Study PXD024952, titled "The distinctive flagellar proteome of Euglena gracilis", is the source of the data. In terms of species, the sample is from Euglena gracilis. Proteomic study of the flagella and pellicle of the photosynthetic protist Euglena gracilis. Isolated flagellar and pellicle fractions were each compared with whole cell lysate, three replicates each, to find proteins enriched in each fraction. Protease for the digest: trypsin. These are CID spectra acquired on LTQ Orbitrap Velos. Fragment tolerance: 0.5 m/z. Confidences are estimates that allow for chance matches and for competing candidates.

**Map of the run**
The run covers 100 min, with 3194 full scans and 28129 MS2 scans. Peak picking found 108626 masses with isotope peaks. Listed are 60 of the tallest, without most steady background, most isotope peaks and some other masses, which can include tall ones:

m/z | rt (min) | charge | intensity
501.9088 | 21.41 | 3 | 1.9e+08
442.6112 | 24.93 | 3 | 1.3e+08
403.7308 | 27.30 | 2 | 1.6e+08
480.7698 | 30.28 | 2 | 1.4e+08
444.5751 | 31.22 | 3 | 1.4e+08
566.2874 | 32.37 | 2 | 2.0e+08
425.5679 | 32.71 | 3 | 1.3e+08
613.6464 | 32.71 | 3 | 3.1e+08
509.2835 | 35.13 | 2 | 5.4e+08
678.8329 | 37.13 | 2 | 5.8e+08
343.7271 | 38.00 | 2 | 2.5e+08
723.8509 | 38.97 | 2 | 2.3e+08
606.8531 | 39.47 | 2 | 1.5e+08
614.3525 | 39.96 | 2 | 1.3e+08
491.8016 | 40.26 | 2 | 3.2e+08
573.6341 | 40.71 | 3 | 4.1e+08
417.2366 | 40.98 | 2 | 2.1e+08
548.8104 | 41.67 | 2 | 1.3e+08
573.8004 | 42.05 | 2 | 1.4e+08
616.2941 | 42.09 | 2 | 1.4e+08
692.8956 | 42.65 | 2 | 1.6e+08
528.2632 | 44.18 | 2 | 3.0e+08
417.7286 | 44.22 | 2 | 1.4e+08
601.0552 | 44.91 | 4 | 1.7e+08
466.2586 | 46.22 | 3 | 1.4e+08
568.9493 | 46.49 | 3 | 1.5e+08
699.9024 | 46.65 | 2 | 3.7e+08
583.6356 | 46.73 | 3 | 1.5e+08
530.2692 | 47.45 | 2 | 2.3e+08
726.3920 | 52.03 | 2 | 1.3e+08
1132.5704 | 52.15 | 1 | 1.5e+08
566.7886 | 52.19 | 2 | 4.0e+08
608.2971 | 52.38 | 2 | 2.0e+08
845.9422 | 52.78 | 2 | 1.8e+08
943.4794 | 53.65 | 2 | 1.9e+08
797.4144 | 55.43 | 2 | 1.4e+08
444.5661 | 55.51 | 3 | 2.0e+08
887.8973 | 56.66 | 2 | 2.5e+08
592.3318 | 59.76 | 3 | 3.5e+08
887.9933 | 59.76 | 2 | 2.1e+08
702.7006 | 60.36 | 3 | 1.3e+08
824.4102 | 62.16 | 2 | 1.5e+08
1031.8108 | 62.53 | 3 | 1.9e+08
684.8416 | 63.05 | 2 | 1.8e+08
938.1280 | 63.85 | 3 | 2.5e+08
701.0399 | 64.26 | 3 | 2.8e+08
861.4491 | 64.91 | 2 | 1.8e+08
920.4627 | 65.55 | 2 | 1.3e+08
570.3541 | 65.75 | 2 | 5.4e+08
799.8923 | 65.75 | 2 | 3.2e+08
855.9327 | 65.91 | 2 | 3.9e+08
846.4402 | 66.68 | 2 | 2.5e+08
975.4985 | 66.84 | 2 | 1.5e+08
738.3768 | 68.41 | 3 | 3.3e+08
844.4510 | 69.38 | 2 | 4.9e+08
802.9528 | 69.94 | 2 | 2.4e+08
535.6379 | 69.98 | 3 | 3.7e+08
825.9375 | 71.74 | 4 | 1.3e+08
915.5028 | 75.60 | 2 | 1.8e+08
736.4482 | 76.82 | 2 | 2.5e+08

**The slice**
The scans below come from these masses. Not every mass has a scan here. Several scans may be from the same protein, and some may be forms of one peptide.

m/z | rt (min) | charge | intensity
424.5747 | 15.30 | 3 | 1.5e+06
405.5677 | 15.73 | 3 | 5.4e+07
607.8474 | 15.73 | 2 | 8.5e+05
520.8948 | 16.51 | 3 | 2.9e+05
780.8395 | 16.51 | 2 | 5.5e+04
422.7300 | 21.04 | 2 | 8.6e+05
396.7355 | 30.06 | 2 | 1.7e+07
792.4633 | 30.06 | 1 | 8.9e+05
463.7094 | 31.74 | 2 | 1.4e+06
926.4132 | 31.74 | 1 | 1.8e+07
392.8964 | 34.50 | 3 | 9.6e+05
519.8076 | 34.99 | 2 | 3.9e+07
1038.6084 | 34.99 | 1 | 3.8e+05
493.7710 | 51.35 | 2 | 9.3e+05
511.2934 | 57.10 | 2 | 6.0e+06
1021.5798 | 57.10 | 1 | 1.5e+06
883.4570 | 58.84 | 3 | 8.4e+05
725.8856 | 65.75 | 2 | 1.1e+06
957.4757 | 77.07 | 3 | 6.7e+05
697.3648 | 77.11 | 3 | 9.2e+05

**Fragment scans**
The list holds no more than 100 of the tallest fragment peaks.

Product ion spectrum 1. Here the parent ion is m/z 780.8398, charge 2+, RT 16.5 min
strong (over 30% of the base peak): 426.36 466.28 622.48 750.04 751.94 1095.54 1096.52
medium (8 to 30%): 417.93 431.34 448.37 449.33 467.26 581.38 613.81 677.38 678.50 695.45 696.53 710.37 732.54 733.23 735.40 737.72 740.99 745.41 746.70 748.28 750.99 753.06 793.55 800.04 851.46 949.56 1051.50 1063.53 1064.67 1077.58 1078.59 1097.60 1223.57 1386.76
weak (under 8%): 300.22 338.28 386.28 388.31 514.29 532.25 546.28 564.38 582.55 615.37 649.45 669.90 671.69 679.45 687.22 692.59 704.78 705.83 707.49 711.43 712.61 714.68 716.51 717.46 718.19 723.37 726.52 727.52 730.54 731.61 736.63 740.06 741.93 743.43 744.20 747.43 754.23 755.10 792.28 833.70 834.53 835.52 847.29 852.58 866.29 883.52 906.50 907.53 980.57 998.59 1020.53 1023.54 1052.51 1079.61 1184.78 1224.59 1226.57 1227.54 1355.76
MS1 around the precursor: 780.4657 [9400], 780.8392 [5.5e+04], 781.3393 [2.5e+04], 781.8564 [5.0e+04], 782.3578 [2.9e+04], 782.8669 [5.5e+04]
Proposed sequence: TSEYNDRNDQYR 0.99
Interpreted peaks:
- b9, 1095.54
- y3, 466.28
- y6²⁺, 426.36
- y9²⁺, 622.48
- b9 13C, 1096.52
- y5, 695.45
- y3 13C, 467.26
- y8-NH3, 1063.53
- y6, 851.46
- b10, 1223.57
- y4, 581.38
- b6, 710.37
- y7-NH3, 949.56
- y3-NH3, 449.33
- y5 13C, 696.53
- y3-H2O, 448.37
- y5-H2O, 677.38
- b11, 1386.76
- y8-NH3 13C, 1064.67
- b9-H2O, 1077.58
- b10 13C, 1224.59
- y6-NH3, 834.53
- y6 13C, 852.58
- y9-NH3, 1226.57
- y4-NH3, 564.38
- b3-H2O, 300.22
- y2, 338.28
- b8, 980.57
- y4 13C, 582.55
- b6 13C, 711.43

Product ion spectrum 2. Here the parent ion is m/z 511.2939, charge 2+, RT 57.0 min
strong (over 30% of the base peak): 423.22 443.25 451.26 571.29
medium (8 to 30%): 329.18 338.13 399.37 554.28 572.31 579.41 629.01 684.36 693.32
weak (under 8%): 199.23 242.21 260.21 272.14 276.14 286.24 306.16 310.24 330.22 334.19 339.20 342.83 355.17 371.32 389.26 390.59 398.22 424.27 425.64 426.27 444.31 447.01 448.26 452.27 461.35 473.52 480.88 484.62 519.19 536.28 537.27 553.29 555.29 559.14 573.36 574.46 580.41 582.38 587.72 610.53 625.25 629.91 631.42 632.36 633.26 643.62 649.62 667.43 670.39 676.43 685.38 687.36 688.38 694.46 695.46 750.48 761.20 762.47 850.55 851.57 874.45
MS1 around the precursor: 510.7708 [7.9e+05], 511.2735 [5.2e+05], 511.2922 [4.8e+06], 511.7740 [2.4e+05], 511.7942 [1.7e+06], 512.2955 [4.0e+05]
Proposed sequence: [Gln->pyro-Glu]-QLLIQNGPR 0.99
Interpreted peaks:
- y5, 571.29
- b4, 451.26
- y4, 443.25
- b3, 338.13
- y7²⁺, 399.37
- y5 13C, 572.31
- y6, 684.36
- b5, 579.41
- y5-NH3, 554.28
- y3, 329.18
- b6, 693.32
- y4-NH3, 426.27
- b4 13C, 452.27
- y6²⁺, 342.83
- b7, 750.48
- y2, 272.14
- y5-H2O, 553.29
- b6 13C, 694.46
- y4 13C, 444.31
- b6-NH3, 676.43
- y5-NH3 13C, 555.29
- a3, 310.24
- y6-NH3, 667.43
- y6 13C, 685.38
- b5 13C, 580.41

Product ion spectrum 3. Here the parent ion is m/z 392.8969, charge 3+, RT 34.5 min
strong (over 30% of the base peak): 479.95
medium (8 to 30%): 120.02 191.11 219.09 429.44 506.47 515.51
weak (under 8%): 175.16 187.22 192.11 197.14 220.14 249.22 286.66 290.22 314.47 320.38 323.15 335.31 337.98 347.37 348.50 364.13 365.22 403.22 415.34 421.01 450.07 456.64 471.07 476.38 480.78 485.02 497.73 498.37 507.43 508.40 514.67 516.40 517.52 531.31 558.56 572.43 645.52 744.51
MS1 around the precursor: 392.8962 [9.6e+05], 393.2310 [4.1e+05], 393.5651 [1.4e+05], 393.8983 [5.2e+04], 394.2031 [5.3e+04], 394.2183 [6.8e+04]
Proposed sequence: FATIVNKIDR 0.99
Interpreted peaks:
- y8²⁺, 479.95
- y9²⁺, 515.51
- y9-H2O²⁺, 506.47
- immonium F, 120.02
- a2, 191.11
- y7²⁺, 429.44
- b2, 219.09
- y3, 403.22
- y4, 531.31
- y5²⁺, 323.15

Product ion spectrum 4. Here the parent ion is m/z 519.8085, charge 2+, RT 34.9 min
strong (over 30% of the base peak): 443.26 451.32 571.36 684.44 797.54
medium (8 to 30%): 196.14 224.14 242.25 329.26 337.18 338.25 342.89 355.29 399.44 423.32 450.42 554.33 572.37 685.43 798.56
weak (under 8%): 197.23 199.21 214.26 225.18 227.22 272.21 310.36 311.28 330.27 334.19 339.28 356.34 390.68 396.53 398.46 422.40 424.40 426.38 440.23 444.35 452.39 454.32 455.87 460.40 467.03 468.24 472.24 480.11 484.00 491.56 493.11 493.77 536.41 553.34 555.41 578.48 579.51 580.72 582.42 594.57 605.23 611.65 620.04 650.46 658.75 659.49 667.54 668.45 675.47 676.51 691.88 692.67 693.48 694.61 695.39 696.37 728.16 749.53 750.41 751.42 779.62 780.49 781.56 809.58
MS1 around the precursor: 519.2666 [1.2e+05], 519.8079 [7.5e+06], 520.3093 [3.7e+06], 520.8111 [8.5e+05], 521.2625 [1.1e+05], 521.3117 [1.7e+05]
Against scan 2, the neutral mass is about 17.03 Da heavier. Recurring here: scan 2's y2, y3, y4, y5, y6, y6²⁺ and y7²⁺. Moved by the same mass: that scan's b3 to 355.29, b4 to 468.24.
Proposed sequence: QLLIQNGPR 0.99
Interpreted peaks:
- y5, 571.36
- y7, 797.54
- y6, 684.44
- y4, 443.26
- b4-NH3, 451.32
- y7 13C, 798.56
- y5 13C, 572.37
- b2-H2O, 224.14
- y5-NH3, 554.33
- y3, 329.26
- b3-H2O, 337.18
- b3-NH3, 338.25
- y6 13C, 685.43
- y7²⁺, 399.44
- b3, 355.29
- y6²⁺, 342.89
- b4-H2O, 450.42
- b2, 242.25
- y4 13C, 444.35
- b6-NH3, 693.48
- b5-H2O, 578.48
- y2, 272.21
- y5-NH3 13C, 555.41
- y7-NH3, 780.49
- a2, 214.26
- y8²⁺, 455.87
- b7-NH3, 750.41
- b4, 468.24
- y5-H2O, 553.34
- b4-NH3 13C, 452.39
- b3 13C, 356.34
- b6-NH3 13C, 694.61
- b7-NH3 13C, 751.42
- y7-NH3 13C, 781.56

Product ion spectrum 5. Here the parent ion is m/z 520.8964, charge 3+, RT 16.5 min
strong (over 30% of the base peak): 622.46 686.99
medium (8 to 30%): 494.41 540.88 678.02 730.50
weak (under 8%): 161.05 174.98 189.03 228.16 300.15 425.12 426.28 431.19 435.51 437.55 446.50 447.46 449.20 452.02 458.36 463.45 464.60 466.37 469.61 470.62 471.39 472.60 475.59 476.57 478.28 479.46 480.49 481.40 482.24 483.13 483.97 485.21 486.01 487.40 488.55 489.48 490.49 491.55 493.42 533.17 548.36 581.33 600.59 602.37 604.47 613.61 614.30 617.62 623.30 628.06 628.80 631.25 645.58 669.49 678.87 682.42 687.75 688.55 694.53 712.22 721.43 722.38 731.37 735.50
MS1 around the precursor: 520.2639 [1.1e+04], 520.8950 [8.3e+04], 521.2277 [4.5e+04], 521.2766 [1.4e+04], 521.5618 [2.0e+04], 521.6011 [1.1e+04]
The same neutral mass as scan 1, in a different charge state and at about the same time. The peaks in common include that scan's y3, y4, y6²⁺ and y9²⁺.
Proposed sequence: TSEYNDRNDQYR 0.99
Interpreted peaks:
- y10²⁺, 686.99
- y9²⁺, 622.46
- y11²⁺, 730.50
- y8²⁺, 540.88
- y10-H2O²⁺, 678.02
- y11-H2O²⁺, 721.43
- y3, 466.37
- y6²⁺, 426.28
- y7²⁺, 483.97
- b2, 189.03
- b3-H2O, 300.15
- y4, 581.33

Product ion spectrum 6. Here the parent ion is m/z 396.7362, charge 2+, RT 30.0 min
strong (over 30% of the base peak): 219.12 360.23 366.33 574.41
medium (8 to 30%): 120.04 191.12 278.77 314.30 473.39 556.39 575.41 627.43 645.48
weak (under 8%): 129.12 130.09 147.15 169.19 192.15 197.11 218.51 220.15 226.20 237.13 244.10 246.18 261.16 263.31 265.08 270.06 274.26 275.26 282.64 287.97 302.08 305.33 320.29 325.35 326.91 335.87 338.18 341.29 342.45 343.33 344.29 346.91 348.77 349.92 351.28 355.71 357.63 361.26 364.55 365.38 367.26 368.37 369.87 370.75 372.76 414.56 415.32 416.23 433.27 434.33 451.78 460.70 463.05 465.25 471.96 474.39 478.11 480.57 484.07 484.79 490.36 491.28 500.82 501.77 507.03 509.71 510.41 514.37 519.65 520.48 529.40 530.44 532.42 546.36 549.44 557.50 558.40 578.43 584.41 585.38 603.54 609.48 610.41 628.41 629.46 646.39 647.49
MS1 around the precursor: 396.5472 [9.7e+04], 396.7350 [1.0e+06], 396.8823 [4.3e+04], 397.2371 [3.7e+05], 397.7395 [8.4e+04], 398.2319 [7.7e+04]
Proposed sequence: FATIVNK 0.99
Interpreted peaks:
- y5, 574.41
- b2, 219.12
- y3, 360.23
- y5-H2O²⁺, 278.77
- a2, 191.12
- y4, 473.39
- y5 13C, 575.41
- y6-H2O, 627.43
- y6-H2O²⁺, 314.30
- y5-H2O, 556.39
- y6, 645.48
- b4-H2O, 415.32
- b3, 320.29
- b5-H2O, 514.37
- y2, 261.16
- y3 13C, 361.26
- y4 13C, 474.39
- b4, 433.27
- y5-H2O 13C, 557.50
- y1, 147.15
- b5, 532.42
- b4-H2O 13C, 416.23
- b4 13C, 434.33

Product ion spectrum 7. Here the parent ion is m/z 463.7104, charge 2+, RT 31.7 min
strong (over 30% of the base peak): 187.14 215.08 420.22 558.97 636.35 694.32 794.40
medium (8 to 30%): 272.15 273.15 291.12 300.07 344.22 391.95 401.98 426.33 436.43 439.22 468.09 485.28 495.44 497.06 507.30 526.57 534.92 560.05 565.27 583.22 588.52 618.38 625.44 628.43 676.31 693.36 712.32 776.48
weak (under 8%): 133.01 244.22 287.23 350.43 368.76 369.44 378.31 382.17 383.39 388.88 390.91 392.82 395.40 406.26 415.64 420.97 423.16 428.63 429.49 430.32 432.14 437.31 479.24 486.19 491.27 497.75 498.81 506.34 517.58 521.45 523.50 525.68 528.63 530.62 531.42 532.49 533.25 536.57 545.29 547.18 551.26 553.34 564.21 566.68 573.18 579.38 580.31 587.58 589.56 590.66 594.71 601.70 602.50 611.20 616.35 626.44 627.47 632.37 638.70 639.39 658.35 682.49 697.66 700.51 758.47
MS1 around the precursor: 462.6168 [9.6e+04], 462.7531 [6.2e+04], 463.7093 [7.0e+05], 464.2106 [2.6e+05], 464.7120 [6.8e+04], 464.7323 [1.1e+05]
Proposed sequence: TIEYEGTN 0.99
Interpreted peaks:
- b5, 636.35
- b7, 794.40
- a2, 187.14
- b2, 215.08
- y4, 420.22
- y3, 291.12
- b4, 507.30
- b7-H2O, 776.48
- y5, 583.22
- y6, 712.32
- b5-H2O, 618.38
- b3, 344.22
- y3-H2O, 273.15
- y5-H2O, 565.27
- b6, 693.36
- y1, 133.01

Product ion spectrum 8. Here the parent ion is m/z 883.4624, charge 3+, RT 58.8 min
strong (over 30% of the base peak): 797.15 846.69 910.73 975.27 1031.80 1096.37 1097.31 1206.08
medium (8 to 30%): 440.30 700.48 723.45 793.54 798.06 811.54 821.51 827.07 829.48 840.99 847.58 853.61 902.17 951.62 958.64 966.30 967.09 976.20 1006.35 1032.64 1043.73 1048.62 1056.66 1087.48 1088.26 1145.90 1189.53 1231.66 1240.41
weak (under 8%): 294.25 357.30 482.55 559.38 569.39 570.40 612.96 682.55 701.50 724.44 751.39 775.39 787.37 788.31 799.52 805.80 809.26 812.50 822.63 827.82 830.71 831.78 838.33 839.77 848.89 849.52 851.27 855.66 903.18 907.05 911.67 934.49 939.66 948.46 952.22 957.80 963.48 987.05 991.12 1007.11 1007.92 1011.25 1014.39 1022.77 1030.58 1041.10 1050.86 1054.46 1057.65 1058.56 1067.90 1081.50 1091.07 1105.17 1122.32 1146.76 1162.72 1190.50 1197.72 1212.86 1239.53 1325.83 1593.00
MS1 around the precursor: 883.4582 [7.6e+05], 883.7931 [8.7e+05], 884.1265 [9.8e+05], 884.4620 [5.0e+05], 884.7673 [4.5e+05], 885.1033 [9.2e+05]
Proposed sequence: AVTSVELEQVPAVLGTDTDPNSIHR 0.99
Interpreted peaks:
- y20²⁺, 1096.37
- y18²⁺, 975.27
- y15²⁺, 797.15
- y16²⁺, 846.69
- y19²⁺, 1031.80
- y17²⁺, 910.73
- y23³⁺, 827.07
- b8-H2O, 811.54
- y22²⁺, 1189.53
- b10, 1056.66
- y6, 723.45
- y21²⁺, 1145.90
- b8, 829.48
- b5-H2O, 440.30
- b7, 700.48
- b8-H2O 13C, 812.50
- y7, 838.33
- b19²⁺, 963.48
- y12, 1325.83
- b7 13C, 701.50
- y6 13C, 724.44
- y9, 1054.46
- b12²⁺, 612.96
- y15, 1593.00
- b10 13C, 1057.65

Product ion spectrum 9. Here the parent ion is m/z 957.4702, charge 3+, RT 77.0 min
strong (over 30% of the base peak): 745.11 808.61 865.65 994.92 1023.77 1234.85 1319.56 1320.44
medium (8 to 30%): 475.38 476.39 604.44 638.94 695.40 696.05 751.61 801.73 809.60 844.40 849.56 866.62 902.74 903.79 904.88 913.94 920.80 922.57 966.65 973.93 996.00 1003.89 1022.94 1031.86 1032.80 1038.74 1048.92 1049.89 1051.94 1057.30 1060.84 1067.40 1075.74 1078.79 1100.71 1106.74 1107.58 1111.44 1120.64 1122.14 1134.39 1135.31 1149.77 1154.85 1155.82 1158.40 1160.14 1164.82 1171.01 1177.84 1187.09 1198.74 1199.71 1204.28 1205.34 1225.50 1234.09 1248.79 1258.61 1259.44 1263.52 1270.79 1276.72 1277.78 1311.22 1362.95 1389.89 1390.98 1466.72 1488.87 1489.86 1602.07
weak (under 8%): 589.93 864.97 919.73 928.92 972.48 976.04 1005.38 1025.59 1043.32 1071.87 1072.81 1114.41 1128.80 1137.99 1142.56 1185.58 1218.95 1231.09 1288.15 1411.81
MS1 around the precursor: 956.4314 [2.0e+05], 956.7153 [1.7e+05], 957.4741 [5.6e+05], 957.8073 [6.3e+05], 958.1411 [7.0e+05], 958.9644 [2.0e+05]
Proposed sequence: NM[Oxidation]ITGTSQADAAVLVIDSTTGGFEAGISK 0.90
Interpreted peaks:
- b27²⁺, 1319.56
- y9, 865.65
- b20-H2O²⁺, 994.92
- y8, 808.61
- b15²⁺, 745.11
- y9 13C, 866.62
- b16²⁺, 801.73
- b18²⁺, 902.74
- b15, 1488.87
- b11, 1106.74
- b12, 1177.84
- y26²⁺ or a13, 1248.79
- b23²⁺, 1134.39
- b20²⁺, 1003.89
- b13, 1276.72
- b15 13C, 1489.86
- y5, 475.38
- b28²⁺, 1362.95
- y7, 751.61
- y10, 966.65
- b14, 1389.89
- y6, 604.44
- b11 13C, 1107.58
- y8 13C, 809.60
- b8, 849.56
- y22²⁺, 1075.74
- y12, 1154.85
- b16, 1602.07
- b22²⁺, 1060.84
- y20²⁺, 976.04

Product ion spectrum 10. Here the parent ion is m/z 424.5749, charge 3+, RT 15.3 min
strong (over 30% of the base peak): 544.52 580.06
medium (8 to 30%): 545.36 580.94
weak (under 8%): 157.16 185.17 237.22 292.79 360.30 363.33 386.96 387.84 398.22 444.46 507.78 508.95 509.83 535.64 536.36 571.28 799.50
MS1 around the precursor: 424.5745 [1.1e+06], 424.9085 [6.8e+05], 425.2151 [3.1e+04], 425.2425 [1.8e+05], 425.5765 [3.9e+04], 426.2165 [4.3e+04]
Proposed sequence: IAAEREEIK[Carbamidomethyl]R 0.55; or IAAERE[Carbamidomethyl]EIKR 0.10; or anything else 0.35
The doubt is over which residue is modified.
Interpreted peaks (best match):
- y8²⁺, 544.52
- y9²⁺, 580.06
- y9³⁺, 386.96
- y7²⁺, 508.95
- y3²⁺, 237.22
- y6²⁺, 444.46
- b2, 185.17
- y8³⁺, 363.33
- b7, 799.50
- y2, 360.30

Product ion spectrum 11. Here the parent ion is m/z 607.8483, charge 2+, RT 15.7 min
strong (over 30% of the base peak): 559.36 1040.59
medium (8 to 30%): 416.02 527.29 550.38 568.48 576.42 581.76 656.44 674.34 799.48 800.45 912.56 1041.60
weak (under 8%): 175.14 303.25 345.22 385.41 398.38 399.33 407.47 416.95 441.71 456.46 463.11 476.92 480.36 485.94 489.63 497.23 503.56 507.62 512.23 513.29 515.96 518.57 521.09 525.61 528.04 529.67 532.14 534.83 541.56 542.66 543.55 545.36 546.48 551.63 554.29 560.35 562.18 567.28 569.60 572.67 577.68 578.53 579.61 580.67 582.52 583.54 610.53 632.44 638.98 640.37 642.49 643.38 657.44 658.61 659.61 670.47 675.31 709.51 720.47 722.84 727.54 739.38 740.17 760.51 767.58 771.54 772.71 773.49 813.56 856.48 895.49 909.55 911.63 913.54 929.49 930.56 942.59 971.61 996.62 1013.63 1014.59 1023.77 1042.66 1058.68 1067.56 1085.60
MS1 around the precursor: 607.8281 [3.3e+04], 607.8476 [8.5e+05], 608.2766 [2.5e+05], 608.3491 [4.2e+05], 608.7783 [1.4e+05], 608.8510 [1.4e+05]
Proposed sequence: IAAEREEIKR 0.99
Interpreted peaks:
- b9, 1040.59
- y4-H2O, 527.29
- y6²⁺, 416.02
- b9 13C, 1041.60
- b7, 799.48
- b7 13C, 800.45
- b8, 912.56
- y5, 674.34
- y5-H2O, 656.44
- y3-H2O, 398.38
- y4, 545.36
- b6, 670.47
- y1, 175.14
- b8 13C, 913.54
- y7-NH3, 942.59
- y8-NH3, 1013.63
- y5 13C, 675.31
- b8-NH3, 895.49
- y6-NH3, 813.56
- y2, 303.25
- y8-NH3 13C, 1014.59

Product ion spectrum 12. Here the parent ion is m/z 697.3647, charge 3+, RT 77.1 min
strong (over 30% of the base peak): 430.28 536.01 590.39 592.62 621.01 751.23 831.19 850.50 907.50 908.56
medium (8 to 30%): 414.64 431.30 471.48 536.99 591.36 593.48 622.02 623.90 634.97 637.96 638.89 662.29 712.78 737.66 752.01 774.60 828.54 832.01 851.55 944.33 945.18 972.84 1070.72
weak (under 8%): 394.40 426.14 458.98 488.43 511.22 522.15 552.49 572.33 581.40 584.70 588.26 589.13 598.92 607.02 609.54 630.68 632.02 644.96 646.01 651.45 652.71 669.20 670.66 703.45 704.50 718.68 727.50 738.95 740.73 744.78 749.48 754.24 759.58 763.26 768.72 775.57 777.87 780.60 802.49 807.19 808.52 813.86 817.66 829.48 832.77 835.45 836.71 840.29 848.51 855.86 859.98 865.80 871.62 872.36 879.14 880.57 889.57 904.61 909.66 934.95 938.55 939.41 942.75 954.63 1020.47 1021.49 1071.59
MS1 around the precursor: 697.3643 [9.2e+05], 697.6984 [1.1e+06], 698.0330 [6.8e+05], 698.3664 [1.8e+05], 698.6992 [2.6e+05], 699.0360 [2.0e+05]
Proposed sequence: unidentified

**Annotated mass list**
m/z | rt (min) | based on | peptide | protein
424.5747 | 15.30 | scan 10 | IAAEREEIK[Carbamidomethyl]R (uncertain) | Paraflagellar rod protein PR5 (O81157), if the peptide is right
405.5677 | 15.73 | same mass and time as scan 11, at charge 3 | IAAEREEIKR | Paraflagellar rod protein PR5 (O81157)
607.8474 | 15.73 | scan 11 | IAAEREEIKR | Paraflagellar rod protein PR5 (O81157)
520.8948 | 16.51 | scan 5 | TSEYNDRNDQYR | glutamate--tRNA ligase (A0A1L3A3A3)
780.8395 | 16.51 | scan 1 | TSEYNDRNDQYR | glutamate--tRNA ligase (A0A1L3A3A3)
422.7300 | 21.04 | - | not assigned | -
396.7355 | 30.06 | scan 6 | FATIVNK | a variant or close relative of TEF
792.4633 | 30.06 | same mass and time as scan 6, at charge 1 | FATIVNK | a variant or close relative of TEF
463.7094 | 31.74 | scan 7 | TIEYEGTN | Paraflagellar rod protein PR5 (O81157)
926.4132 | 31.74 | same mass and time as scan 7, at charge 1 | TIEYEGTN | Paraflagellar rod protein PR5 (O81157)
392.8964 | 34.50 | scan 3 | FATIVNKIDR | a variant or close relative of TEF
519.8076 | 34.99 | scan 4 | QLLIQNGPR | Paraflagellar rod protein PR5 (O81157)
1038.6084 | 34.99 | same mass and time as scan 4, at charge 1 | QLLIQNGPR | Paraflagellar rod protein PR5 (O81157)
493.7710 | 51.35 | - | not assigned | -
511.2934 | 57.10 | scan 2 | [Gln->pyro-Glu]-QLLIQNGPR | Paraflagellar rod protein PR5 (O81157)
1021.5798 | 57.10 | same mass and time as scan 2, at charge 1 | [Gln->pyro-Glu]-QLLIQNGPR | Paraflagellar rod protein PR5 (O81157)
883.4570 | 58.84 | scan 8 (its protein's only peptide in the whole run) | AVTSVELEQVPAVLGTDTDPNSIHR | coproporphyrinogen oxidase (A0A1L3A3U9) (rests on one peptide)
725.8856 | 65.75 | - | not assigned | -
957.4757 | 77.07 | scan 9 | NM[Oxidation]ITGTSQADAAVLVIDSTTGGFEAGISK | TEF
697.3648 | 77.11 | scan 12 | not assigned | -

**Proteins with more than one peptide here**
- Scans 2, 4, 7 and 11: 3 peptides of Paraflagellar rod protein PR5 (O81157, Euglena gracilis). These scans cover residues 107-116, 119-127 and 136-143 of its 143 residues. Scan 10 may belong here too.
- Scans 3, 6 and 9: 3 peptides of Elongation factor 1-alpha (TEF, P14963, Euglena gracilis) or of its close relatives.